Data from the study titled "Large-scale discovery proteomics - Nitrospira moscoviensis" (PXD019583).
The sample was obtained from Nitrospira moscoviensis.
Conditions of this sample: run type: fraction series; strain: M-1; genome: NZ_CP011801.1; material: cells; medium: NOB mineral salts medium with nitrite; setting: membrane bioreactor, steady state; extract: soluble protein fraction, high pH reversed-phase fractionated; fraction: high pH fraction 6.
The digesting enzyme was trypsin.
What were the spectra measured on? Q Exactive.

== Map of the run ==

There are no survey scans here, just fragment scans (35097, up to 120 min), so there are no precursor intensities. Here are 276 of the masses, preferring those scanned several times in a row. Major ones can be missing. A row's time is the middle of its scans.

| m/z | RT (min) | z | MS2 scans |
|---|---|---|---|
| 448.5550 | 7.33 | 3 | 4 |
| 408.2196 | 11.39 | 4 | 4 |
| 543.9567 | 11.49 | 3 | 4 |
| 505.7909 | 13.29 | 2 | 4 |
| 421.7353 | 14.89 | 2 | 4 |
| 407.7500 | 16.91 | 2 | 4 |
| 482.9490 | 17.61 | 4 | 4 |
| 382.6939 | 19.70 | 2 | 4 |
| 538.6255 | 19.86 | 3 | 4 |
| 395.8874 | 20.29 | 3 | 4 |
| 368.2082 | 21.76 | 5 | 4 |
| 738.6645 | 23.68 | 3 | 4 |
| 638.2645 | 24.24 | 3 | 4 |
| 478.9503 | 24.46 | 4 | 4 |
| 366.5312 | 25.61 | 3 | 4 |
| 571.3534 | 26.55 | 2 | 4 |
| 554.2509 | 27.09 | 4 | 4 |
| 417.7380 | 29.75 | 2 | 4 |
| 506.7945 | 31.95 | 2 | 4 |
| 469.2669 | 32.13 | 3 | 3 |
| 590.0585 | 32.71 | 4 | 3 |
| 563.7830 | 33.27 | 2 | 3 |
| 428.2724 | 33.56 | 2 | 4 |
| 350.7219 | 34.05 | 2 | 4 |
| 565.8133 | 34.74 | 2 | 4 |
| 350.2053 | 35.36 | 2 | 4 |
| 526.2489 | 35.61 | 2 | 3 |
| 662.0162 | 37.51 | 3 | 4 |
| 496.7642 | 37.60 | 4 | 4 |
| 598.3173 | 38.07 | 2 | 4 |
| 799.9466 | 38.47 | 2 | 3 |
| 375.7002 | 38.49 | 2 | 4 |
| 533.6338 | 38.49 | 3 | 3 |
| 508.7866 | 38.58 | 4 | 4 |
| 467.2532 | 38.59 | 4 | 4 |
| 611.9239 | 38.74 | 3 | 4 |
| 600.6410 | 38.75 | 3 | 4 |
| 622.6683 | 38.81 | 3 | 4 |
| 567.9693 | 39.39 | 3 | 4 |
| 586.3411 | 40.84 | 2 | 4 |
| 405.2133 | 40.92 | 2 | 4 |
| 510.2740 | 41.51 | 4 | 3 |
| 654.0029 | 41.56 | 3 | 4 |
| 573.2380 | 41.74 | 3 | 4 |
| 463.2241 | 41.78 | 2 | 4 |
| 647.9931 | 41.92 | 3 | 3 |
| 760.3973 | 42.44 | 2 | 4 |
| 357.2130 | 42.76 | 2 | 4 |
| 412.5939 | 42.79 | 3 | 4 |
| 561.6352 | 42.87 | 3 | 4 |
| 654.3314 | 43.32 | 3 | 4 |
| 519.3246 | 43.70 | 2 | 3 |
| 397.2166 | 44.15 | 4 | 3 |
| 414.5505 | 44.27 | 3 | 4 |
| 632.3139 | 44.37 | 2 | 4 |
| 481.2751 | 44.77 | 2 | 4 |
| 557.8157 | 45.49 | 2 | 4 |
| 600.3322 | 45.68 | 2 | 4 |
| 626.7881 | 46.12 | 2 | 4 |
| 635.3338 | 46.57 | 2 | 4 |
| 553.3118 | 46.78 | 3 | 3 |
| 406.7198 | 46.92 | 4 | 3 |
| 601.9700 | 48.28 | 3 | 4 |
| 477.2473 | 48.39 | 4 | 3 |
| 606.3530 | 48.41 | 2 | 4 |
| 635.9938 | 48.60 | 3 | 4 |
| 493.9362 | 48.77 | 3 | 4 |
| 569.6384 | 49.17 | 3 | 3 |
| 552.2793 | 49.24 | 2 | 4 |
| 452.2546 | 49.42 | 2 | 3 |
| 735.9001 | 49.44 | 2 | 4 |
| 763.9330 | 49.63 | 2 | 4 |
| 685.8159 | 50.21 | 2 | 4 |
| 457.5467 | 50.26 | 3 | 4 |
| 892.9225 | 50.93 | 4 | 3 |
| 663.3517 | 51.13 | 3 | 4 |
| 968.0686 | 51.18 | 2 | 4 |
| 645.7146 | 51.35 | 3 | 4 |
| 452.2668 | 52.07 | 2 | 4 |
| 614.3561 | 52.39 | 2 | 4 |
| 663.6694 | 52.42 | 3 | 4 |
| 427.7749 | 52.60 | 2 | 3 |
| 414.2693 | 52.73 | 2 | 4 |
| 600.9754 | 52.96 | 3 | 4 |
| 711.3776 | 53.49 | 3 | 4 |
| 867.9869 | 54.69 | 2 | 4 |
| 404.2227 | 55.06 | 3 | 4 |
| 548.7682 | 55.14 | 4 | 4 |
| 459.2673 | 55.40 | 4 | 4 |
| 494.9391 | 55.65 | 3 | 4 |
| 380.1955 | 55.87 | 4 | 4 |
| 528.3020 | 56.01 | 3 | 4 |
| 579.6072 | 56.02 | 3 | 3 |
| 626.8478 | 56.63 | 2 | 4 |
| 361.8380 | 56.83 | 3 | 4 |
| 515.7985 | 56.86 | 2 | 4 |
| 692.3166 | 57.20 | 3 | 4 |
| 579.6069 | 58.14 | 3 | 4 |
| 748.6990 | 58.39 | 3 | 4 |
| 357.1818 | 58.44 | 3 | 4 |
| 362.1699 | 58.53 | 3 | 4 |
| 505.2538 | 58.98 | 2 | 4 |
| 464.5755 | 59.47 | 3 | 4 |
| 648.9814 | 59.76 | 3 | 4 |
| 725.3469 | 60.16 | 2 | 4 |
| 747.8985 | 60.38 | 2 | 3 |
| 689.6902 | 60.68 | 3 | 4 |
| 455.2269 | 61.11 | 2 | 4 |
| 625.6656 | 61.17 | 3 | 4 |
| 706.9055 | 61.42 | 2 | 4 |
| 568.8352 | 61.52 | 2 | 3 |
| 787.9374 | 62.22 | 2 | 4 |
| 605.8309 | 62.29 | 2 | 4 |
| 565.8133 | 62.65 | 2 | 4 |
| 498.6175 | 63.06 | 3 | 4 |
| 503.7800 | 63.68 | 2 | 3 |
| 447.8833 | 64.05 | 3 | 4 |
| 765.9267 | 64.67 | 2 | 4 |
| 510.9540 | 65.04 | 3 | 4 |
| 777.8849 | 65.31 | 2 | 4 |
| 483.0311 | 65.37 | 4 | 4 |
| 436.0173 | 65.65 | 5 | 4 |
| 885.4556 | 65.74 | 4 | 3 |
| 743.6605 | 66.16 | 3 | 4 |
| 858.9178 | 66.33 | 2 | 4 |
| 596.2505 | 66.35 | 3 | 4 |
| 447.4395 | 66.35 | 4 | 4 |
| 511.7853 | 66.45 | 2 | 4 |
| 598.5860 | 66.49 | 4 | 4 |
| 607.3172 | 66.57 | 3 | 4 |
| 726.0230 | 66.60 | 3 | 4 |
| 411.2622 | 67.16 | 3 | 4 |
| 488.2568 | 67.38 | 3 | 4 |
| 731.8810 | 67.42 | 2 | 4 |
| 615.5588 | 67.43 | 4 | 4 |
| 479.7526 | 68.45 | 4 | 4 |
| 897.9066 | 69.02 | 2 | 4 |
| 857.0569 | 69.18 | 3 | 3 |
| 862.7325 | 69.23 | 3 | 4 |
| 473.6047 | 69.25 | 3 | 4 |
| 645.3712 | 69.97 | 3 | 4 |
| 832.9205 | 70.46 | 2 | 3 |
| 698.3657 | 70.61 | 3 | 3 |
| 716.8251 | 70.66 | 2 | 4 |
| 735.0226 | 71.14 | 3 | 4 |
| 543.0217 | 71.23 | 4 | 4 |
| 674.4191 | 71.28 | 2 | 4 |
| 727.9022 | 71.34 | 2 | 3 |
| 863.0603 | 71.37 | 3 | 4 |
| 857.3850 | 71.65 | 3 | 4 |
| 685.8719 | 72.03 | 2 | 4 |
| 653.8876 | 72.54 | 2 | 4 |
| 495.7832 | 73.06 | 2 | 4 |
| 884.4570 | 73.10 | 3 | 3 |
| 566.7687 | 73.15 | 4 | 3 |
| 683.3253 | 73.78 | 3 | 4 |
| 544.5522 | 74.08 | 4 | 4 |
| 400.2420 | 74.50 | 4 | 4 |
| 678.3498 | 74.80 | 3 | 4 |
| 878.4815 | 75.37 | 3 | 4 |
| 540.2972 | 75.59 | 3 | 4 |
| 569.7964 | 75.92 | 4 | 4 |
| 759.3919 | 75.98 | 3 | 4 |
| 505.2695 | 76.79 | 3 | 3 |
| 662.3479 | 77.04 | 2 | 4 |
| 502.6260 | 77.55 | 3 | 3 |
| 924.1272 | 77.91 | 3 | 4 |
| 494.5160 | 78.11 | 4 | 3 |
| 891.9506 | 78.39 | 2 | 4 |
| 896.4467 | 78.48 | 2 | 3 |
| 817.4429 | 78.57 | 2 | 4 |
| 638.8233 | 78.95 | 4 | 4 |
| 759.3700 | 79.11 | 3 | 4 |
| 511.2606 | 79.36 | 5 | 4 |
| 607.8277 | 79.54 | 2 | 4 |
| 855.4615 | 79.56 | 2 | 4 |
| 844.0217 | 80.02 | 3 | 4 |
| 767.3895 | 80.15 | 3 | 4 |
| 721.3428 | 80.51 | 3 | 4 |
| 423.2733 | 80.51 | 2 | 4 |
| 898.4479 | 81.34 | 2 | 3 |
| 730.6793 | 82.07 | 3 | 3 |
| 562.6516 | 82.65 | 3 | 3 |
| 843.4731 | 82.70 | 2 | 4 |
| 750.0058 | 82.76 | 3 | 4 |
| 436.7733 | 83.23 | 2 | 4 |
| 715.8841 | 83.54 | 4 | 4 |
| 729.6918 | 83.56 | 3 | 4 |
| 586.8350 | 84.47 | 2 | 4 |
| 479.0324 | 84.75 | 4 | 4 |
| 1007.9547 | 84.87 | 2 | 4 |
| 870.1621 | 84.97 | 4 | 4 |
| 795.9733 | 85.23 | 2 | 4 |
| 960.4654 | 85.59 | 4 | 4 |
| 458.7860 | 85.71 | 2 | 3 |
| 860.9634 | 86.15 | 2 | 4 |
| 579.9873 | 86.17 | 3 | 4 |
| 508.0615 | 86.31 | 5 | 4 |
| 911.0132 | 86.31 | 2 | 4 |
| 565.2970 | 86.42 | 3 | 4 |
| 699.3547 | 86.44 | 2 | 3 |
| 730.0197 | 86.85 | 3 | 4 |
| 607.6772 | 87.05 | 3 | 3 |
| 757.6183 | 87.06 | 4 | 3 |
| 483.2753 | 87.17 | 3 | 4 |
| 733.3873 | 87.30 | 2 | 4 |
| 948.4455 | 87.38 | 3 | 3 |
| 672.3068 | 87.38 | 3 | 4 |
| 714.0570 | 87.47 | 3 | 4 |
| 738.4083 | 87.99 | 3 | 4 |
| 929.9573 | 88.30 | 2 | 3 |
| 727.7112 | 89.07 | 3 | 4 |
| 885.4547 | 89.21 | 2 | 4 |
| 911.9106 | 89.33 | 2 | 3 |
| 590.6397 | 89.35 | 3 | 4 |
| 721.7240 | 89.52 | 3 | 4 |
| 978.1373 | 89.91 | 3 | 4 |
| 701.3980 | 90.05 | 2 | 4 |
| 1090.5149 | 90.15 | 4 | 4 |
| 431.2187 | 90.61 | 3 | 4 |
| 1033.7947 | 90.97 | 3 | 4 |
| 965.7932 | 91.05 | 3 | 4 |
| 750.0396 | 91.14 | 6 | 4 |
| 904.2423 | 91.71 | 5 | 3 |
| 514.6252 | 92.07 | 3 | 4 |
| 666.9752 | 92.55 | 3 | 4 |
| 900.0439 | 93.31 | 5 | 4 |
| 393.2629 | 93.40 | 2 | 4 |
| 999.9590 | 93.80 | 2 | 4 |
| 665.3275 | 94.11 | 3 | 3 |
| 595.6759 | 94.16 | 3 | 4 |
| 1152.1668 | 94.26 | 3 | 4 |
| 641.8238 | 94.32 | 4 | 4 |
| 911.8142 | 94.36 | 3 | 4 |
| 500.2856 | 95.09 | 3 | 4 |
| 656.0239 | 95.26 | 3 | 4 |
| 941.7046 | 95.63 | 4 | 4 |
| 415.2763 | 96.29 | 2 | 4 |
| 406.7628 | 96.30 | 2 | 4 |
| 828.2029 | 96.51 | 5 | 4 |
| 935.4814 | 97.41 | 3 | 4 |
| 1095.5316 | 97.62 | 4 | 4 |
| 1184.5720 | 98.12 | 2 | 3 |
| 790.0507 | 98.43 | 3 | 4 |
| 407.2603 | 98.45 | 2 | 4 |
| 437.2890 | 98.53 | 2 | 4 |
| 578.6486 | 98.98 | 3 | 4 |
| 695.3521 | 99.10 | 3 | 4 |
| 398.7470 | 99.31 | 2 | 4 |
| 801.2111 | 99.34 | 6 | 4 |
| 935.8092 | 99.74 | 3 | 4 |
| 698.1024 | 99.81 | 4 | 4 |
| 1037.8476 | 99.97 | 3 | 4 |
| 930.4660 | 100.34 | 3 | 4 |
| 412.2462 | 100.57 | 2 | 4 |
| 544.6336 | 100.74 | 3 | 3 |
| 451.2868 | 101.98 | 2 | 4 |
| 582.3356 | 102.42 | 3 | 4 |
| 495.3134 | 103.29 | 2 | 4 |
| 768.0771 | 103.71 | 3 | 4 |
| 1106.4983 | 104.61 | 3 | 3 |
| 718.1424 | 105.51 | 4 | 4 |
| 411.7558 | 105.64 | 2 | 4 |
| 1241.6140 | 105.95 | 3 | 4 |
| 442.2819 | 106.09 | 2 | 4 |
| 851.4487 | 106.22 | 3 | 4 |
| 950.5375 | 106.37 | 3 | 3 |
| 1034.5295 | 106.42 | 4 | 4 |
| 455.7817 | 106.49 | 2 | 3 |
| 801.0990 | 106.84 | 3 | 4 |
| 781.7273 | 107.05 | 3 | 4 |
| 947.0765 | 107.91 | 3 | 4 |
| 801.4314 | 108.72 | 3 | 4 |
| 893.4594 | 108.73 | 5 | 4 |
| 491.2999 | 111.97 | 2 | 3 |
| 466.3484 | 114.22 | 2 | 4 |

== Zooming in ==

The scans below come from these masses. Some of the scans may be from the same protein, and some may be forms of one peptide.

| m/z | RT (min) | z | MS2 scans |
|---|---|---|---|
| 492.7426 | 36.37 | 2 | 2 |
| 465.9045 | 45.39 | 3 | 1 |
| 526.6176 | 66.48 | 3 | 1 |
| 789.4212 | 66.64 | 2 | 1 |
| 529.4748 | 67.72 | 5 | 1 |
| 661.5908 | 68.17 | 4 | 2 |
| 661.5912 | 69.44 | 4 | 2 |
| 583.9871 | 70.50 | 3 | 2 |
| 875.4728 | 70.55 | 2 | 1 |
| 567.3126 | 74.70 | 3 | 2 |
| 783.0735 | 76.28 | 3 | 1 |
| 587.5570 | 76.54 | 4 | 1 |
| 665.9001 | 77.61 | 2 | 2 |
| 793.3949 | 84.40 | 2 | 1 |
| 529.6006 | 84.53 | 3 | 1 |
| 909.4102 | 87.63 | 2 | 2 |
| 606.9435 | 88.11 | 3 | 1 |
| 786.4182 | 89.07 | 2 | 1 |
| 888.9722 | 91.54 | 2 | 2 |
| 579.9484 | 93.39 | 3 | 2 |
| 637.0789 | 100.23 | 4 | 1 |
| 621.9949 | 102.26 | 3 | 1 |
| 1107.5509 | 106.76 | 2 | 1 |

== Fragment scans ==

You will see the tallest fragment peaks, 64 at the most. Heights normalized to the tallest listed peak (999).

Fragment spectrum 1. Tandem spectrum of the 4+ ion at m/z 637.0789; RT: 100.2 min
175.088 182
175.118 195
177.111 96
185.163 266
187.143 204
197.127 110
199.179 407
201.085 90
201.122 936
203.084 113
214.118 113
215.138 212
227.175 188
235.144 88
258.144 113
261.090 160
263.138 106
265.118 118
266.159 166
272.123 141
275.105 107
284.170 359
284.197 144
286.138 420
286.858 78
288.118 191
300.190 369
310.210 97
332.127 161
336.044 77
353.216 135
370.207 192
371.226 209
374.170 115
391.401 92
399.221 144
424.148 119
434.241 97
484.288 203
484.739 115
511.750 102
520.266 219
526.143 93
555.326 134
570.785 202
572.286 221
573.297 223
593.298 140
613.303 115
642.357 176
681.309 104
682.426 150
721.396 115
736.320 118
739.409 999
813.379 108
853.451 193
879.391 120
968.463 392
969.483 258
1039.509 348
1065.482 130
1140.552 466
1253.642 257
Best candidate: no reliable match

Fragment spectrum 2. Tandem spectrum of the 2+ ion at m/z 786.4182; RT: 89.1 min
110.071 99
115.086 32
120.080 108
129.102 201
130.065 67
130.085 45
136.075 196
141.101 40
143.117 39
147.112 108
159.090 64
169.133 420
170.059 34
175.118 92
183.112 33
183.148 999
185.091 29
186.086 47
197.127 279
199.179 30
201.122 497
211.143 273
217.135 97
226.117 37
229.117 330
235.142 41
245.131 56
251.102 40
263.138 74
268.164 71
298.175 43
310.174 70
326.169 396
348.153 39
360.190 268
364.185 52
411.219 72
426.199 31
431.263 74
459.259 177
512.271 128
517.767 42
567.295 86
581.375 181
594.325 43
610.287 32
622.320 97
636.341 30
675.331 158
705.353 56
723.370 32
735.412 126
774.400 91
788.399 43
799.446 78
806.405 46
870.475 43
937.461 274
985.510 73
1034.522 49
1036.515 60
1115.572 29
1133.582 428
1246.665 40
Best candidate: DLPIPVYVYTTYK
Confidence: 0.99
Other possibilities: -
From: Appr-1-p processing enzyme family protein (NITMOv2_0033, A0A0K2G7B8)
Assigned peaks:
| m/z | ion |
|---|---|
| 147.112 | y1 |
| 310.174 | y2 |
| 411.219 | y3 |
| 512.271 | y4 |
| 675.331 | y5 |
| 774.400 | y6 |
| 937.461 | y7 |
| 1133.582 | y9 |
| 567.295 | y9++ |
| 1246.665 | y10 |
| 229.117 | b2 |
| 326.169 | b3 |
| 129.102 | y1-H2O |
| 130.085 | y1-NH3 |
| 1115.572 | y9-H2O |
| 201.122 | a2 |
| 298.175 | a3 |
| 360.190 | int(PVY) |
| 364.185 | int(VYT) |
| 426.199 | int(YVY) |
| 459.259 | int(PVYV) |
| 622.320 | int(PVYVY) |
| 723.370 | int(PVYVYT) |
| 136.075 | imm. Y |

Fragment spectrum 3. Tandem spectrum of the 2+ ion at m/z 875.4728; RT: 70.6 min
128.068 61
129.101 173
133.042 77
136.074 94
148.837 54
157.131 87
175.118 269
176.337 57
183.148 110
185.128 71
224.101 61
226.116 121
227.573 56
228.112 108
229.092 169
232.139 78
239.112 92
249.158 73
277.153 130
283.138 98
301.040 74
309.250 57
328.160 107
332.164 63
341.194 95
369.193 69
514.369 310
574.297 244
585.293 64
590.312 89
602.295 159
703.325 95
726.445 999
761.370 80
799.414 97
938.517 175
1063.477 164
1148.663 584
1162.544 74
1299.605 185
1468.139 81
Best candidate: YLSTHPLPDPDLLIR
Confidence: 0.90
Other possibilities: -
From: Isoprenyl transferase (ispU, A0A0K2GA60)
Assigned peaks:
| m/z | ion |
|---|---|
| 175.118 | y1 |
| 514.369 | y4 |
| 726.445 | y6 |
| 938.517 | y8 |
| 1148.663 | y10 |
| 277.153 | b2 |
| 602.295 | b5 |
| 249.158 | a2 |
| 574.297 | a5 |
| 239.112 | int(TH) |
| 136.074 | imm. Y |

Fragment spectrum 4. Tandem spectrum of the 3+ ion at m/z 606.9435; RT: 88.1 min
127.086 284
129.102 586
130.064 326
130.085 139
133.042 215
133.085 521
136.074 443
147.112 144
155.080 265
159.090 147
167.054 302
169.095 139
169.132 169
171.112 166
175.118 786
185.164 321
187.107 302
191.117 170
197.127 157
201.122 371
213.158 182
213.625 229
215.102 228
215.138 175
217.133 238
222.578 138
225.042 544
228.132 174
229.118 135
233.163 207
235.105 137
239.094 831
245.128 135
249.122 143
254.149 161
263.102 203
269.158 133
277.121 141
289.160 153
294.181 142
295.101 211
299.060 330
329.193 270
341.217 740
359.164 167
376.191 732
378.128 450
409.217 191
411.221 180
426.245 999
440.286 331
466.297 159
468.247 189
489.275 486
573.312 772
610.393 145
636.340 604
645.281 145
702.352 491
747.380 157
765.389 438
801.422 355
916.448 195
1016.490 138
Best candidate: FDDIGPFTC(+57.02)EFISNR via the M+1 peak
Confidence: 0.99
Other possibilities: -
From: Putative isocitrate dehydrogenase (NADP) (NITMOv2_2966, A0A0K2GEJ0)
Assigned peaks:
| m/z | ion |
|---|---|
| 175.118 | y1 |
| 289.160 | y2 |
| 376.191 | y3 |
| 489.275 | y4 |
| 636.340 | y5 |
| 765.389 | y6 |
| 263.102 | b2 |
| 378.128 | b3 |
| 645.281 | b6 |
| 359.164 | y3-NH3 |
| 747.380 | y6-H2O |
| 235.105 | a2 |
| 133.042 | imm. C(cam) |

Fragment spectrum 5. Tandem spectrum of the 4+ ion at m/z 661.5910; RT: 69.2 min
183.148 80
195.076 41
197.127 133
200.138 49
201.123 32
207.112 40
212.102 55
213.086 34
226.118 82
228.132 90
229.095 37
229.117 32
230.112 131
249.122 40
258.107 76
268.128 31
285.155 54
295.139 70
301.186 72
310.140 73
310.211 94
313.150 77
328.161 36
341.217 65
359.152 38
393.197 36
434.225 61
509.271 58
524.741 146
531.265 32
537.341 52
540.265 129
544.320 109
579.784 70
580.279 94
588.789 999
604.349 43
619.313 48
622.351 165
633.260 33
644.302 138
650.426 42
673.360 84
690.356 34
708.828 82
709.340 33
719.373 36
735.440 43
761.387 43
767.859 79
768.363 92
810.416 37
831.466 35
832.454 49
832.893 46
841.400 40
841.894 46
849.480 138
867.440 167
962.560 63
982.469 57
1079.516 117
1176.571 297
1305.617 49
Best candidate: GPASPVIINLFTQEPPDGHESRPGK
Confidence: 0.99
Other possibilities: -
From: Appr-1-p processing enzyme family protein (NITMOv2_0033, A0A0K2G7B8)
Assigned peaks:
| m/z | ion |
|---|---|
| 301.186 | y3 |
| 544.320 | y5 |
| 673.360 | y6 |
| 810.416 | y7 |
| 867.440 | y8 |
| 434.225 | y8++ |
| 982.469 | y9 |
| 328.161 | y9+++ |
| 1079.516 | y10 |
| 540.265 | y10++ |
| 1176.571 | y11 |
| 588.789 | y11++ |
| 1305.617 | y12 |
| 767.859 | y14++ |
| 841.400 | y15++ |
| 226.118 | b3 |
| 313.150 | b4 |
| 509.271 | b6 |
| 622.351 | b7 |
| 735.440 | b8 |
| 849.480 | b9 |
| 962.560 | b10 |
| 531.265 | y10-H2O++ |
| 579.784 | y11-H2O++ |
| 580.279 | y11-NH3++ |
| 644.302 | y12-H2O++ |
| 708.828 | y13-NH3++ |
| 832.893 | y15-NH3++ |
| 295.139 | b4-H2O |
| 604.349 | b7-H2O |
| 831.466 | b9-H2O |
| 832.454 | b9-NH3 |
| 285.155 | a4 |
| 197.127 | int(PV) |
| 200.138 | int(IN-CO) |
| 212.102 | int(TQ-H2O) |
| 213.086 | int(PD) |
| 228.132 | int(IN) |
| 230.112 | int(TQ) |
| 249.122 | int(FT) |
| 258.107 | int(QE) |
| 310.140 | int(PPD) |
| 310.211 | int(PVI) |
| 341.217 | int(IIN) |
| 359.152 | int(TQE) |
| 537.341 | int(PVIIN) |
| 633.260 | int(PPDGHE) |
| 650.426 | int(PVIINL) |
| 768.363 | y14++ M+1 |

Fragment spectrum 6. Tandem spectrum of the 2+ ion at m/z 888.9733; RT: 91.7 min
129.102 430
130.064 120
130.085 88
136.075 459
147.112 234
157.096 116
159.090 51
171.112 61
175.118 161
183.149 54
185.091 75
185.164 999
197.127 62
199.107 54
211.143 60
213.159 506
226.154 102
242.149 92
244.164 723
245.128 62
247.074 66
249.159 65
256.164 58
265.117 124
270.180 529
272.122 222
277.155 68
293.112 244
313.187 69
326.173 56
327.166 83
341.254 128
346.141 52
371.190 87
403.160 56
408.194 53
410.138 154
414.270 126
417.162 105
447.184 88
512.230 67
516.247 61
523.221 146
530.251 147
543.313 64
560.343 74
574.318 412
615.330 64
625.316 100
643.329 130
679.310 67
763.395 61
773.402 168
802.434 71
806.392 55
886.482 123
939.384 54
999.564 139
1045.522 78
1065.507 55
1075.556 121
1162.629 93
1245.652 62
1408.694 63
Best candidate: LVGVDMYIITEEGIPK
Confidence: 0.99
Other possibilities: -
From: Putative isocitrate dehydrogenase (NADP) (NITMOv2_2966, A0A0K2GEJ0)
Assigned peaks:
| m/z | ion |
|---|---|
| 147.112 | y1 |
| 244.164 | y2 |
| 414.270 | y4 |
| 543.313 | y5 |
| 773.402 | y7 |
| 886.482 | y8 |
| 999.564 | y9 |
| 1162.629 | y10 |
| 1408.694 | y12 |
| 213.159 | b2 |
| 270.180 | b3 |
| 129.102 | y1-H2O |
| 130.085 | y1-NH3 |
| 226.154 | y2-H2O |
| 185.164 | a2 |
| 157.096 | int(VG) |
| 171.112 | int(GI) |
| 183.149 | int(IP-CO) |
| 211.143 | int(IP) |
| 247.074 | int(DM) |
| 249.159 | int(YI-CO) |
| 256.164 | int(VGV) |
| 272.122 | int(GVD) |
| 277.155 | int(YI) |
| 346.141 | int(VDM) |
| 371.190 | int(VGVD) |
| 403.160 | int(GVDM) |
| 408.194 | int(MYI) |
| 410.138 | int(DMY) |
| 417.162 | int(TEEG) |
| 523.221 | int(DMYI) |
| 136.075 | imm. Y |

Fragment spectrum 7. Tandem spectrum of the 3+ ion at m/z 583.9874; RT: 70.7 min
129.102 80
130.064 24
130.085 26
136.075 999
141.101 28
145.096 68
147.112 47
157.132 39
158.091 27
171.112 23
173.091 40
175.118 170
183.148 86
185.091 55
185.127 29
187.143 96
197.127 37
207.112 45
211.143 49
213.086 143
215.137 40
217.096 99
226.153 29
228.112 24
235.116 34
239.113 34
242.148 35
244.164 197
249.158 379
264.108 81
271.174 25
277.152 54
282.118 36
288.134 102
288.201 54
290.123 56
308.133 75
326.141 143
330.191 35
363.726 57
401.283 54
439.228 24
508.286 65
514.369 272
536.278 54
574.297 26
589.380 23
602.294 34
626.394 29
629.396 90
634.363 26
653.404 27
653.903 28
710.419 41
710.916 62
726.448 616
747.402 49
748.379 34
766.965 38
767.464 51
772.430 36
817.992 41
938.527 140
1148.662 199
Same neutral mass as scan 3, at another charge and at about the same time. Shared peaks include scan 3's b2, b5, y1, y4, y6, y8 and y10.
Best candidate: YLSTHPLPDPDLLIR
Confidence: 0.99
Other possibilities: -
From: Isoprenyl transferase (ispU, A0A0K2GA60)
Assigned peaks:
| m/z | ion |
|---|---|
| 175.118 | y1 |
| 288.201 | y2 |
| 401.283 | y3 |
| 514.369 | y4 |
| 629.396 | y5 |
| 726.448 | y6 |
| 363.726 | y6++ |
| 938.527 | y8 |
| 1148.662 | y10 |
| 277.152 | b2 |
| 602.294 | b5 |
| 158.091 | y1-NH3 |
| 271.174 | y2-NH3 |
| 634.363 | y11-H2O++ |
| 249.158 | a2 |
| 574.297 | a5 |
| 183.148 | int(PL-CO) |
| 185.091 | int(PD-CO) |
| 211.143 | int(PL) |
| 213.086 | int(PD) |
| 235.116 | int(HP) |
| 239.113 | int(TH) |
| 439.228 | int(LSTH) |
| 136.075 | imm. Y |

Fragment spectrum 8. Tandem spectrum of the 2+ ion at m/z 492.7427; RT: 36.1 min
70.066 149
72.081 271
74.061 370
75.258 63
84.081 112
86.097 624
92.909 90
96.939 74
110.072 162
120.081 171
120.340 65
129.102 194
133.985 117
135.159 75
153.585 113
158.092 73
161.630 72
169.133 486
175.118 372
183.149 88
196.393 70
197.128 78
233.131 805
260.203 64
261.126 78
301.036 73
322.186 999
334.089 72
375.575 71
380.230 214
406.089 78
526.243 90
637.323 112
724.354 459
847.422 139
Best candidate: M(+15.99)ISTVDFR
Confidence: 0.99
Other possibilities: -
From: Elongation factor P (efp, A0A0K2GC09)
Assigned peaks:
| m/z | ion |
|---|---|
| 175.118 | y1 |
| 322.186 | y2 |
| 637.323 | y5 |
| 724.354 | y6 |
| 261.126 | b2 |
| 158.092 | y1-NH3 |
| 197.128 | b2-CH4SO |
| 233.131 | a2 |
| 72.081 | imm. V |
| 74.061 | imm. T |
| 86.097 | imm. L/I |
| 120.081 | imm. F |

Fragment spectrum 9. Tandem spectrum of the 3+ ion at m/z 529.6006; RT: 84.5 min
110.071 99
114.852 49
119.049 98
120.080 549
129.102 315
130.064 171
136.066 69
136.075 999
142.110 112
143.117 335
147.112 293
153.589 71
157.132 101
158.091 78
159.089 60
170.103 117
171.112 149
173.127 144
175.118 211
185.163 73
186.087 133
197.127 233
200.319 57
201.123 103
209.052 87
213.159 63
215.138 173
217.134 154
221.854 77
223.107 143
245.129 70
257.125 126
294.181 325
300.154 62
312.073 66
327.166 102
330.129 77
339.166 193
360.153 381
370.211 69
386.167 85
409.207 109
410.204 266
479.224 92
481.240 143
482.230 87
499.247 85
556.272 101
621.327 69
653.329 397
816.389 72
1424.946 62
Best candidate: EINAALASYPFDFK via the M+1 peak
Confidence: 0.99
Other possibilities: -
From: DHHA1 domain-containing protein (NITMOv2_4288, A0A0K2GI92)
Assigned peaks:
| m/z | ion |
|---|---|
| 147.112 | y1 |
| 294.181 | y2 |
| 409.207 | y3 |
| 556.272 | y4 |
| 653.329 | y5 |
| 327.166 | y5++ |
| 816.389 | y6 |
| 499.247 | b5 |
| 129.102 | y1-H2O |
| 479.224 | y8-NH3++ |
| 339.166 | b3-H2O |
| 410.204 | b4-H2O |
| 481.240 | b5-H2O |
| 215.138 | a2 |
| 158.091 | int(NA-CO) |
| 186.087 | int(NA) |
| 217.134 | int(PF-CO) |
| 245.129 | int(PF) |
| 257.125 | int(NAA) |
| 360.153 | int(PFD) |
| 120.080 | imm. F |
| 136.075 | imm. Y |

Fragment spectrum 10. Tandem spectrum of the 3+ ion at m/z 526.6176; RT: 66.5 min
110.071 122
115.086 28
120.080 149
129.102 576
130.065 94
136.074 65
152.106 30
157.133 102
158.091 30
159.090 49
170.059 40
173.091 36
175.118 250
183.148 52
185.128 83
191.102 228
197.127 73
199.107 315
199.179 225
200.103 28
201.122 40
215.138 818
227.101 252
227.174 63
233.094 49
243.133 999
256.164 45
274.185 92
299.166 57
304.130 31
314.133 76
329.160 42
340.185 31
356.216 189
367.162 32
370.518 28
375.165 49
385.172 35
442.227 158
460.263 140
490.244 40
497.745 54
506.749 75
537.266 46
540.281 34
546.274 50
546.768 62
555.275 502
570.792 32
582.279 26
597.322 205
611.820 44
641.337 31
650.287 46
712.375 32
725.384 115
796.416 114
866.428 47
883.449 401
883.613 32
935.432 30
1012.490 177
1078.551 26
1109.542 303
Best candidate: LELLPESAQHWVR
Confidence: 0.99
Other possibilities: -
From: Isoprenyl transferase (ispU, A0A0K2GA60)
Assigned peaks:
| m/z | ion |
|---|---|
| 175.118 | y1 |
| 274.185 | y2 |
| 460.263 | y3 |
| 597.322 | y4 |
| 299.166 | y4++ |
| 725.384 | y5 |
| 796.416 | y6 |
| 883.449 | y7 |
| 442.227 | y7++ |
| 1012.490 | y8 |
| 506.749 | y8++ |
| 1109.542 | y9 |
| 555.275 | y9++ |
| 611.820 | y10++ |
| 243.133 | b2 |
| 356.216 | b3 |
| 158.091 | y1-NH3 |
| 866.428 | y7-NH3 |
| 497.745 | y8-H2O++ |
| 546.274 | y9-H2O++ |
| 215.138 | a2 |
| 199.107 | int(PE-CO) |
| 199.179 | int(LL-CO) |
| 200.103 | int(AQ) |
| 227.101 | int(PE) |
| 227.174 | int(LL) |
| 314.133 | int(PES) |
| 340.185 | int(LPE) |
| 385.172 | int(PESA) |
| 650.287 | int(PESAQH) |
| 110.071 | imm. H |
| 159.090 | imm. W |

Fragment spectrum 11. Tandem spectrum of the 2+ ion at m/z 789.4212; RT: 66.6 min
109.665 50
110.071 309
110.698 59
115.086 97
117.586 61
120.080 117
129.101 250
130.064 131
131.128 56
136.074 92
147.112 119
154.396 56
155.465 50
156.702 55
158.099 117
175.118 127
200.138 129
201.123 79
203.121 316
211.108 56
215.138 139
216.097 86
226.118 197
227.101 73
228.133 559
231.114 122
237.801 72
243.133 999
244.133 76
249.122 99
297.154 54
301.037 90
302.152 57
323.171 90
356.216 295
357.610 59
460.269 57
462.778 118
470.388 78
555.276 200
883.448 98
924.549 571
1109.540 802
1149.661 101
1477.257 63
The same neutral mass as scan 10, at another charge and at about the same time. The peaks in common include that scan's b2, b3, y1, y3, y7, y9 and y9++.
Best candidate: LELLPESAQHWVR
Confidence: 0.99
Other possibilities: -
From: Isoprenyl transferase (ispU, A0A0K2GA60)
Assigned peaks:
| m/z | ion |
|---|---|
| 175.118 | y1 |
| 460.269 | y3 |
| 883.448 | y7 |
| 1109.540 | y9 |
| 555.276 | y9++ |
| 243.133 | b2 |
| 356.216 | b3 |
| 215.138 | a2 |
| 227.101 | int(PE) |
| 110.071 | imm. H |

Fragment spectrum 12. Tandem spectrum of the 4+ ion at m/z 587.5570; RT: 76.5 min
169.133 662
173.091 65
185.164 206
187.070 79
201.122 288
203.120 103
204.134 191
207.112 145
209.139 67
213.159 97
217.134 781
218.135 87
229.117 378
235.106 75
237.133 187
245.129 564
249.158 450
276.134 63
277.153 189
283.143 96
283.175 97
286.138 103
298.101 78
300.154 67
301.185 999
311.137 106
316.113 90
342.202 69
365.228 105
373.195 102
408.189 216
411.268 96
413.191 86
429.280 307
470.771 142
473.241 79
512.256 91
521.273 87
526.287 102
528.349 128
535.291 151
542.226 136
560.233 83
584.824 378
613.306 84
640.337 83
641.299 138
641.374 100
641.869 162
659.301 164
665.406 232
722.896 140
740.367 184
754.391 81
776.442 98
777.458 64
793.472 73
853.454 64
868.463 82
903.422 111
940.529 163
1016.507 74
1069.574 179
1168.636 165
Best candidate: LMVEGEPFYIVEFQHVKPGK
Confidence: 0.99
Other possibilities: -
From: Elongation factor P (efp, A0A0K2GC09)
Assigned peaks:
| m/z | ion |
|---|---|
| 204.134 | y2 |
| 301.185 | y3 |
| 429.280 | y4 |
| 528.349 | y5 |
| 665.406 | y6 |
| 793.472 | y7 |
| 940.529 | y8 |
| 470.771 | y8++ |
| 1069.574 | y9 |
| 535.291 | y9++ |
| 1168.636 | y10 |
| 584.824 | y10++ |
| 641.374 | y11++ |
| 722.896 | y12++ |
| 245.129 | b2 |
| 473.241 | b4 |
| 659.301 | b6 |
| 903.422 | b8 |
| 283.175 | y3-H2O |
| 411.268 | y4-H2O |
| 776.442 | y7-NH3 |
| 526.287 | y9-H2O++ |
| 512.256 | b5-H2O |
| 641.299 | b6-H2O |
| 217.134 | a2 |
| 185.164 | int(IV-CO) |
| 187.070 | int(EG) |
| 201.122 | int(VE-CO) |
| 209.139 | int(HV-CO) |
| 213.159 | int(IV) |
| 229.117 | int(VE) |
| 237.133 | int(HV) |
| 249.158 | int(YI-CO) |
| 276.134 | int(FQ) |
| 277.153 | int(YI) |
| 283.143 | int(FY-CO) |
| 286.138 | int(VEG) |
| 298.101 | int(EGE-H2O) |
| 311.137 | int(FY) |
| 316.113 | int(EGE) |
| 342.202 | int(IVE) |
| 365.228 | int(HVK) |
| 408.189 | int(PFY) |
| 413.191 | int(FQH) |
| 521.273 | int(PFYI) |

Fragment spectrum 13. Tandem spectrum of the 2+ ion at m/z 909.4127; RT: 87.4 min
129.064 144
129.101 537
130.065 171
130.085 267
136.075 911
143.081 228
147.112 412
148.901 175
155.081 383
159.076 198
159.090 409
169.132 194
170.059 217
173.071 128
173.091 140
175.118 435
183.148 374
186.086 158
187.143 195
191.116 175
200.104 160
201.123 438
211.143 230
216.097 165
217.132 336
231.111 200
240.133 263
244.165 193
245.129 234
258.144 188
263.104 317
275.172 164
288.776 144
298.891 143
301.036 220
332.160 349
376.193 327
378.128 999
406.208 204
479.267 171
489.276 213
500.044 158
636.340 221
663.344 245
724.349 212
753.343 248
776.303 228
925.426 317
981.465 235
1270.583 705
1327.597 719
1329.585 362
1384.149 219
Best candidate: FDDIGPFTC(+57.02)EFISNR
Confidence: 0.90
Other possibilities: -
From: Putative isocitrate dehydrogenase (NADP) (NITMOv2_2966, A0A0K2GEJ0)
Assigned peaks:
| m/z | ion |
|---|---|
| 175.118 | y1 |
| 376.193 | y3 |
| 489.276 | y4 |
| 636.340 | y5 |
| 925.426 | y7 |
| 1270.583 | y10 |
| 1327.597 | y11 |
| 263.104 | b2 |
| 378.128 | b3 |

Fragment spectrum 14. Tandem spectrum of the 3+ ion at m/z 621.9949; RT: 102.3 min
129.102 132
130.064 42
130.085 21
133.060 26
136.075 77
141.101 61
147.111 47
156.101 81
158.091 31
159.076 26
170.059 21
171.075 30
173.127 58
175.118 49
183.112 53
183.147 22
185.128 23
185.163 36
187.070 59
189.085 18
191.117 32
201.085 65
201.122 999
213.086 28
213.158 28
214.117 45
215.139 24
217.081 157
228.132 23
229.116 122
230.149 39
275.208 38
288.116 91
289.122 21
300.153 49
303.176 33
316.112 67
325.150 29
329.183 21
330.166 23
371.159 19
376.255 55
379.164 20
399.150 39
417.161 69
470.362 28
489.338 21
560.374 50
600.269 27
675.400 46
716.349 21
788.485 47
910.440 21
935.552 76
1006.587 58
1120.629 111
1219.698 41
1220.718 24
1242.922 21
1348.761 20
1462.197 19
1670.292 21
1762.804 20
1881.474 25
Best candidate: DITDAEVNAFLDALTKK
Confidence: 0.99
Other possibilities: -
From: Putative isocitrate dehydrogenase (NADP) (NITMOv2_2966, A0A0K2GEJ0)
Assigned peaks:
| m/z | ion |
|---|---|
| 147.111 | y1 |
| 275.208 | y2 |
| 376.255 | y3 |
| 489.338 | y4 |
| 560.374 | y5 |
| 675.400 | y6 |
| 788.485 | y7 |
| 935.552 | y8 |
| 1006.587 | y9 |
| 1120.629 | y10 |
| 1219.698 | y11 |
| 229.116 | b2 |
| 330.166 | b3 |
| 129.102 | y1-H2O |
| 130.085 | y1-NH3 |
| 201.122 | a2 |
| 159.076 | int(DA-CO) |
| 185.128 | int(AL) |
| 187.070 | int(DA) |
| 189.085 | int(TD-CO) |
| 201.085 | int(AE) |
| 214.117 | int(VN) |
| 215.139 | int(IT) |
| 217.081 | int(TD) |
| 230.149 | int(TK) |
| 288.116 | int(TDA) |
| 300.153 | int(AEV) |
| 316.112 | int(DAE) |
| 417.161 | int(TDAE) |

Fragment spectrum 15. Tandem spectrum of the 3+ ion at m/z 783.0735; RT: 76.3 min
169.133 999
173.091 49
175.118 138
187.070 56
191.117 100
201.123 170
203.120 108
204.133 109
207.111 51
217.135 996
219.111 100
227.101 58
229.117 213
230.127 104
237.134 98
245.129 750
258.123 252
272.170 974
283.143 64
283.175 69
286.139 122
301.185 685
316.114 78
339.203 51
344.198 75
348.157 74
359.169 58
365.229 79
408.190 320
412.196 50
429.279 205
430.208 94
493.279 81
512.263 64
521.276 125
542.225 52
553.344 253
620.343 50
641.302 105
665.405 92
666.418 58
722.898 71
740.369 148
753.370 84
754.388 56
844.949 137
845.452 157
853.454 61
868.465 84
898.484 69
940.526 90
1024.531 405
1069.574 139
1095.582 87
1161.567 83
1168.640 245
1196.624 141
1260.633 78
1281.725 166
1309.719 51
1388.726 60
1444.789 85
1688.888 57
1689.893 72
Same neutral mass as scan 12, in a different charge state and at about the same time. Shared peaks include scan 12's y2, y3, y4, y6, y8, y9, y10 and y12++.
Best candidate: LMVEGEPFYIVEFQHVKPGK
Confidence: 0.99
Other possibilities: -
From: Elongation factor P (efp, A0A0K2GC09)
Assigned peaks:
| m/z | ion |
|---|---|
| 204.133 | y2 |
| 301.185 | y3 |
| 429.279 | y4 |
| 665.405 | y6 |
| 940.526 | y8 |
| 1069.574 | y9 |
| 1168.640 | y10 |
| 1281.725 | y11 |
| 1444.789 | y12 |
| 722.898 | y12++ |
| 1688.888 | y14 |
| 844.949 | y14++ |
| 245.129 | b2 |
| 344.198 | b3 |
| 283.175 | y3-H2O |
| 1161.567 | b10-H2O |
| 1260.633 | b11-H2O |
| 217.135 | a2 |
| 286.139 | int(VEG) |
| 316.114 | int(EGE) |
| 365.229 | int(HVK) |
| 408.190 | int(PFY) |
| 521.276 | int(PFYI) |
| 620.343 | int(PFYIV) |
| 845.452 | y14++ M+1 |
| 1689.893 | y14 M+1 |

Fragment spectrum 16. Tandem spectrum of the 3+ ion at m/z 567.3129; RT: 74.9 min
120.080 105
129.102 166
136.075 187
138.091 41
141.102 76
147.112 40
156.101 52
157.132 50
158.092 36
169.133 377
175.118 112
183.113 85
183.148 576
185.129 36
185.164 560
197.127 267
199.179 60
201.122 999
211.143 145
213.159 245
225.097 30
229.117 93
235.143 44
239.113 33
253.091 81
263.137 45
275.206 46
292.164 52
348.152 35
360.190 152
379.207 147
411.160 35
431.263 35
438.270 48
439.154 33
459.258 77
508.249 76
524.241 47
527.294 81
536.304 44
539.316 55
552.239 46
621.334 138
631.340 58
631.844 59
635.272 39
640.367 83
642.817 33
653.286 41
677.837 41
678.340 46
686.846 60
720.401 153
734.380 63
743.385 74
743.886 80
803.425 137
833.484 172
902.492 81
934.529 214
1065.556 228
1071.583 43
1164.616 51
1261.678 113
Against scan 2, the neutral mass is about 128.10 Da heavier. Shared peaks include that scan's b2 and y1. Moved by the same mass: scan 2's y2 to 438.270 (y3 here), y3 to 539.316 (y4 here), y4 to 640.367 (y5 here), y5 to 803.425 (y6 here), y6 to 902.492 (y7 here).
Best candidate: DLPIPVYVYTTYKK
Confidence: 0.99
Other possibilities: -
From: Appr-1-p processing enzyme family protein (NITMOv2_0033, A0A0K2G7B8)
Assigned peaks:
| m/z | ion |
|---|---|
| 147.112 | y1 |
| 275.206 | y2 |
| 438.270 | y3 |
| 539.316 | y4 |
| 640.367 | y5 |
| 803.425 | y6 |
| 902.492 | y7 |
| 1065.556 | y8 |
| 1164.616 | y9 |
| 1261.678 | y10 |
| 631.340 | y10++ |
| 229.117 | b2 |
| 536.304 | b5 |
| 129.102 | y1-H2O |
| 201.122 | a2 |
| 360.190 | int(PVY) |
| 459.258 | int(PVYV) |
| 136.075 | imm. Y |
| 631.844 | y10++ M+1 |
Probably mixed in: VLLADDHTLVLEGFR, charge 3, m/z 566.64; its peaks: y1 175.118, b2 213.159, y3 379.207, y4 508.249, y5 621.334, y6 720.401, y7 833.484, y8 934.529, y9 1071.583

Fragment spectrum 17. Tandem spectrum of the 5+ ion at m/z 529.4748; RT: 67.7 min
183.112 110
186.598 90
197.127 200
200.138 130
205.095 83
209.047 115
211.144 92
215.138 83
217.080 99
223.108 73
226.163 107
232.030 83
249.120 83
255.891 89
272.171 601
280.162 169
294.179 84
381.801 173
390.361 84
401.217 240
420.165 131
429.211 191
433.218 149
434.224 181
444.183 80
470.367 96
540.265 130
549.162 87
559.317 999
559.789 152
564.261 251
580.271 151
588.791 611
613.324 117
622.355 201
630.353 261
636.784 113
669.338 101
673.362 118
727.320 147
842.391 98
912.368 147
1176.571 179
The same neutral mass as scan 5, in a different charge state, but 2 min earlier. The peaks in common include that scan's b7, y6, y8++, y10++, y11 and y11++.
Best candidate: GPASPVIINLFTQEPPDGHESRPGK
Confidence: 0.60
Other possibilities: -
From: Appr-1-p processing enzyme family protein (NITMOv2_0033, A0A0K2G7B8), if the peptide is right
Assigned peaks:
| m/z | ion |
|---|---|
| 673.362 | y6 |
| 434.224 | y8++ |
| 540.265 | y10++ |
| 1176.571 | y11 |
| 588.791 | y11++ |
| 622.355 | b7 |

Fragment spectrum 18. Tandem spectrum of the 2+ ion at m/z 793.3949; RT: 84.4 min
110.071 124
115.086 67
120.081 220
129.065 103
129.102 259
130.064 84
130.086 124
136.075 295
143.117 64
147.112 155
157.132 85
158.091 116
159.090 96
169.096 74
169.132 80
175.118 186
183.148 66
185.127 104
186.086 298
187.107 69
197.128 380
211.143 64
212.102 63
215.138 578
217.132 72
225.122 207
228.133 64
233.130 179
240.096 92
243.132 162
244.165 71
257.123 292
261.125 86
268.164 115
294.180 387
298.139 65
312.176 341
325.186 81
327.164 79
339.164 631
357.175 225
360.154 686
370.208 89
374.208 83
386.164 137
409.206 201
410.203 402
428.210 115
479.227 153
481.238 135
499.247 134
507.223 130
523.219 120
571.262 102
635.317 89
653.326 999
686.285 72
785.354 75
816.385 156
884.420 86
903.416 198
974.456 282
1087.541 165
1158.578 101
Best candidate: EINAALASYPFDFK
Confidence: 0.99
Other possibilities: -
From: DHHA1 domain-containing protein (NITMOv2_4288, A0A0K2GI92)
Assigned peaks:
| m/z | ion |
|---|---|
| 147.112 | y1 |
| 294.180 | y2 |
| 409.206 | y3 |
| 653.326 | y5 |
| 816.385 | y6 |
| 903.416 | y7 |
| 974.456 | y8 |
| 1087.541 | y9 |
| 1158.578 | y10 |
| 243.132 | b2 |
| 357.175 | b3 |
| 428.210 | b4 |
| 499.247 | b5 |
| 129.102 | y1-H2O |
| 130.086 | y1-NH3 |
| 635.317 | y5-H2O |
| 225.122 | b2-H2O |
| 339.164 | b3-H2O |
| 410.203 | b4-H2O |
| 481.238 | b5-H2O |
| 215.138 | a2 |
| 157.132 | int(AL-CO) |
| 158.091 | int(NA-CO) |
| 185.127 | int(AL) |
| 186.086 | int(NA) |
| 228.133 | int(IN) |
| 257.123 | int(NAA) |
| 360.154 | int(PFD) |
| 370.208 | int(INAA) |
| 507.223 | int(PFDF) |
| 523.219 | int(YPFD) |
| 120.081 | imm. F |
| 136.075 | imm. Y |

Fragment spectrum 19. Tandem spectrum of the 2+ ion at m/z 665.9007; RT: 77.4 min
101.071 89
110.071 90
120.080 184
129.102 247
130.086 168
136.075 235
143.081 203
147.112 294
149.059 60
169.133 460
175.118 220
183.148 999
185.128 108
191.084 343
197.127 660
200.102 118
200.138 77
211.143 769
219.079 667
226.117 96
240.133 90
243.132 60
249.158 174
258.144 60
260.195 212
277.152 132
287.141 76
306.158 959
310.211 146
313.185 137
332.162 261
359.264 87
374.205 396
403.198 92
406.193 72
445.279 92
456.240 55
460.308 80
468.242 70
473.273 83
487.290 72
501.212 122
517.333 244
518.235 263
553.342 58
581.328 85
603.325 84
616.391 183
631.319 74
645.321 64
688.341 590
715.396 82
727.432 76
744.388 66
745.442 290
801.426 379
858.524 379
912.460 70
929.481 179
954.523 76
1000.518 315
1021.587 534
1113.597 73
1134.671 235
Best candidate: VPLYLEVGTVIK
Confidence: 0.99
Other possibilities: -
From: Elongation factor P (efp, A0A0K2GC09)
Assigned peaks:
| m/z | ion |
|---|---|
| 147.112 | y1 |
| 260.195 | y2 |
| 359.264 | y3 |
| 460.308 | y4 |
| 517.333 | y5 |
| 745.442 | y7 |
| 858.524 | y8 |
| 1021.587 | y9 |
| 1134.671 | y10 |
| 197.127 | b2 |
| 310.211 | b3 |
| 473.273 | b4 |
| 715.396 | b6 |
| 129.102 | y1-H2O |
| 130.086 | y1-NH3 |
| 727.432 | y7-H2O |
| 954.523 | b9-H2O |
| 169.133 | a2 |
| 445.279 | a4 |
| 240.133 | int(VGT-H2O) |
| 258.144 | int(VGT) |
| 374.205 | int(PLY) |
| 406.193 | int(YLE) |
| 487.290 | int(PLYL) |
| 136.075 | imm. Y |
Probably mixed in: SMIAQLGLPDMR, charge 2, m/z 666.34; its peaks: y1 175.118, b2 219.079, y2 306.158, b3 332.162, b4 403.198, y4 518.235, y5 631.319, y6 688.341, y7 801.426, y8 929.481, y9 1000.518, y10 1113.597

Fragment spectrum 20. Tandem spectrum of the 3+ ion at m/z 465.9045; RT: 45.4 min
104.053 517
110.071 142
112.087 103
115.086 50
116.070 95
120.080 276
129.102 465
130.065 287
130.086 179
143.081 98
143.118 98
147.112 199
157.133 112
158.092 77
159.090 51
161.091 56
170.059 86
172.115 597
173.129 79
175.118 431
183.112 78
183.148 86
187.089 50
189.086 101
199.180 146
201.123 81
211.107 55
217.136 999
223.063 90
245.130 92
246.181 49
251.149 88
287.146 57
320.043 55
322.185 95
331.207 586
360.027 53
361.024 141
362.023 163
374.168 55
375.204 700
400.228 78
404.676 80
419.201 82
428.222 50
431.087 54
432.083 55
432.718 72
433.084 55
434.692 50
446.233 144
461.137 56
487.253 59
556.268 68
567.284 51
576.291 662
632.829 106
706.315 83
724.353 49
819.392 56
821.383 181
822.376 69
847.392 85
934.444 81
Best candidate: MISTVDFRN(+0.98)GVR
Confidence: 0.98
Other possibilities: -
From: Elongation factor P (efp, A0A0K2GC09)
Assigned peaks:
| m/z | ion |
|---|---|
| 175.118 | y1 |
| 331.207 | y3 |
| 446.233 | y4 |
| 375.204 | y6++ |
| 432.718 | y7++ |
| 576.291 | y10++ |
| 632.829 | y11++ |
| 245.130 | b2 |
| 158.092 | y1-NH3 |
| 428.222 | y4-H2O |
| 567.284 | y10-H2O++ |
| 217.136 | a2 |
| 161.091 | int(ST-CO) |
| 173.129 | int(IS-CO) |
| 183.112 | int(IS-H2O) |
| 189.086 | int(ST) |
| 201.123 | int(IS) |
| 419.201 | int(DFR) |
| 104.053 | imm. M |
| 112.087 | imm. R-NH3 |
| 120.080 | imm. F |

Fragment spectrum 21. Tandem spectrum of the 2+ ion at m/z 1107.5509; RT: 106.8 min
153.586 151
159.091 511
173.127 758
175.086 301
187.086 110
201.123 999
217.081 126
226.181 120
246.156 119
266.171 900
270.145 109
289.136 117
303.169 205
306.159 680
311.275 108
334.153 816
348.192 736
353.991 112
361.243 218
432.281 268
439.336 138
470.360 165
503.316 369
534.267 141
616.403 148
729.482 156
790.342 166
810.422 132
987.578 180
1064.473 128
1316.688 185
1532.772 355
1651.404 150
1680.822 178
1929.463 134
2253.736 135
Best candidate: no reliable match

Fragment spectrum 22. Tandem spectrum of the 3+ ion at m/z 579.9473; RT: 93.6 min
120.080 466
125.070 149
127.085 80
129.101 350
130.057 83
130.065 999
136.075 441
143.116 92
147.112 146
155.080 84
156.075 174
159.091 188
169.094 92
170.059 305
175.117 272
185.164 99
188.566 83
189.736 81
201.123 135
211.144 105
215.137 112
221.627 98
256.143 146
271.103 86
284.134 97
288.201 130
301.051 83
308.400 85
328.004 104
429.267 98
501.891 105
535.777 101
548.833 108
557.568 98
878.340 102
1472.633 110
Best candidate: no peptide assigned

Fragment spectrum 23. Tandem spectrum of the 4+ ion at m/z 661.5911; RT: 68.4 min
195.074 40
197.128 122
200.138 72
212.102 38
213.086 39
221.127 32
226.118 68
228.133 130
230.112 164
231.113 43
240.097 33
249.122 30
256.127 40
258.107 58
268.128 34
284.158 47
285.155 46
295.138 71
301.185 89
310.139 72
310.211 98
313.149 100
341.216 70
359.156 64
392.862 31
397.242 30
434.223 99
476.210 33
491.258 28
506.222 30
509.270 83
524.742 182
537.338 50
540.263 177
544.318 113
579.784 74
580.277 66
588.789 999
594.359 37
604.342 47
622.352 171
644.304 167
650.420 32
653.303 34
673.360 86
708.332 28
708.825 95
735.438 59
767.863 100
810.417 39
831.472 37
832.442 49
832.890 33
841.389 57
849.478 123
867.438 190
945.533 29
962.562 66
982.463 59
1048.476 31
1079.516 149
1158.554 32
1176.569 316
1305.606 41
Same precursor as scan 5. Shared peaks include scan 5's y9, y10, y10++, y11, y11++, y12, y14++ and y15++.
Best candidate: GPASPVIINLFTQEPPDGHESRPGK
Confidence: 0.99
Other possibilities: -
From: Appr-1-p processing enzyme family protein (NITMOv2_0033, A0A0K2G7B8)
Assigned peaks:
| m/z | ion |
|---|---|
| 301.185 | y3 |
| 544.318 | y5 |
| 673.360 | y6 |
| 810.417 | y7 |
| 867.438 | y8 |
| 434.223 | y8++ |
| 982.463 | y9 |
| 1079.516 | y10 |
| 540.263 | y10++ |
| 1176.569 | y11 |
| 588.789 | y11++ |
| 392.862 | y11+++ |
| 1305.606 | y12 |
| 653.303 | y12++ |
| 767.863 | y14++ |
| 841.389 | y15++ |
| 226.118 | b3 |
| 313.149 | b4 |
| 509.270 | b6 |
| 622.352 | b7 |
| 735.438 | b8 |
| 849.478 | b9 |
| 962.562 | b10 |
| 284.158 | y3-NH3 |
| 1158.554 | y11-H2O |
| 579.784 | y11-H2O++ |
| 580.277 | y11-NH3++ |
| 644.304 | y12-H2O++ |
| 708.332 | y13-H2O++ |
| 708.825 | y13-NH3++ |
| 832.890 | y15-NH3++ |
| 295.138 | b4-H2O |
| 491.258 | b6-H2O |
| 604.342 | b7-H2O |
| 831.472 | b9-H2O |
| 945.533 | b10-NH3 |
| 285.155 | a4 |
| 594.359 | a7 |
| 197.128 | int(PV) |
| 200.138 | int(IN-CO) |
| 212.102 | int(TQ-H2O) |
| 213.086 | int(PD) |
| 221.127 | int(FT-CO) |
| 228.133 | int(IN) |
| 230.112 | int(TQ) |
| 231.113 | int(FT-H2O) |
| 240.097 | int(QE-H2O) |
| 249.122 | int(FT) |
| 256.127 | int(PAS) |
| 258.107 | int(QE) |
| 310.139 | int(PPD) |
| 310.211 | int(PVI) |
| 341.216 | int(IIN) |
| 359.156 | int(TQE) |
| 397.242 | int(SPVI) |
| 506.222 | int(FTQE) |
| 537.338 | int(PVIIN) |
| 650.420 | int(PVIINL) |

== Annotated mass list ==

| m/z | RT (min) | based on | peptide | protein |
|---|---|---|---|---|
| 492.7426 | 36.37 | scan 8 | M(+15.99)ISTVDFR | efp |
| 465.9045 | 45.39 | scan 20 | MISTVDFRN(+0.98)GVR | efp |
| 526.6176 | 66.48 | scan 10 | LELLPESAQHWVR | ispU |
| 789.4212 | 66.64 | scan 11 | LELLPESAQHWVR | ispU |
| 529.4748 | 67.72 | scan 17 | GPASPVIINLFTQEPPDGHESRPGK (uncertain) | Appr-1-p processing enzyme family protein (A0A0K2G7B8), if the peptide is right |
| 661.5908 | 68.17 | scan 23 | GPASPVIINLFTQEPPDGHESRPGK | Appr-1-p processing enzyme family protein (A0A0K2G7B8) |
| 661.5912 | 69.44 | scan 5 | GPASPVIINLFTQEPPDGHESRPGK | Appr-1-p processing enzyme family protein (A0A0K2G7B8) |
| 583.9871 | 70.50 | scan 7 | YLSTHPLPDPDLLIR | ispU |
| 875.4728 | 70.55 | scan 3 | YLSTHPLPDPDLLIR | ispU |
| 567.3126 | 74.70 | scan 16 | DLPIPVYVYTTYKK | Appr-1-p processing enzyme family protein (A0A0K2G7B8) |
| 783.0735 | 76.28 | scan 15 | LMVEGEPFYIVEFQHVKPGK | efp |
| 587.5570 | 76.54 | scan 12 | LMVEGEPFYIVEFQHVKPGK | efp |
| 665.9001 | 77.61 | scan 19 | VPLYLEVGTVIK | efp |
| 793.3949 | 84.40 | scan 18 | EINAALASYPFDFK | DHHA1 domain-containing protein (A0A0K2GI92) |
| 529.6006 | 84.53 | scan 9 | EINAALASYPFDFK via the M+1 peak | DHHA1 domain-containing protein (A0A0K2GI92) |
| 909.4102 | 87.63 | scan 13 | FDDIGPFTC(+57.02)EFISNR | Putative isocitrate dehydrogenase (NADP) (A0A0K2GEJ0) |
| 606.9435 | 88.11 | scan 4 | FDDIGPFTC(+57.02)EFISNR via the M+1 peak | Putative isocitrate dehydrogenase (NADP) (A0A0K2GEJ0) |
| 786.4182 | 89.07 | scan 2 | DLPIPVYVYTTYK | Appr-1-p processing enzyme family protein (A0A0K2G7B8) |
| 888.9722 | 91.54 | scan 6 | LVGVDMYIITEEGIPK | Putative isocitrate dehydrogenase (NADP) (A0A0K2GEJ0) |
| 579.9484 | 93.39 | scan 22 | not assigned | - |
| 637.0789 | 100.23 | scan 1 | not assigned | - |
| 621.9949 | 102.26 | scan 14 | DITDAEVNAFLDALTKK | Putative isocitrate dehydrogenase (NADP) (A0A0K2GEJ0) |
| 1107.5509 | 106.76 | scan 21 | not assigned | - |

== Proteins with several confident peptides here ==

- Scans 2, 5, 16 and 23: 3 peptides of Appr-1-p processing enzyme family protein (NITMOv2_0033, A0A0K2G7B8). These scans cover residues 65-89 and 141-154 of its 161 residues. Scan 17 may belong here too.
- Scans 3, 7, 10 and 11: 2 peptides of Isoprenyl transferase (ispU, A0A0K2GA60). These scans cover residues 122-134 and 189-203 of its 261 residues.
- Scans 4, 6, 13 and 14: 3 peptides of Putative isocitrate dehydrogenase (NADP) (NITMOv2_2966, A0A0K2GEJ0). These scans cover residues 19-49 and 77-93 of its 116 residues.
- Scans 8, 12, 15, 19 and 20: 4 peptides of Elongation factor P (efp, A0A0K2GC09). These scans cover residues 1-32 and 162-173 of its 186 residues.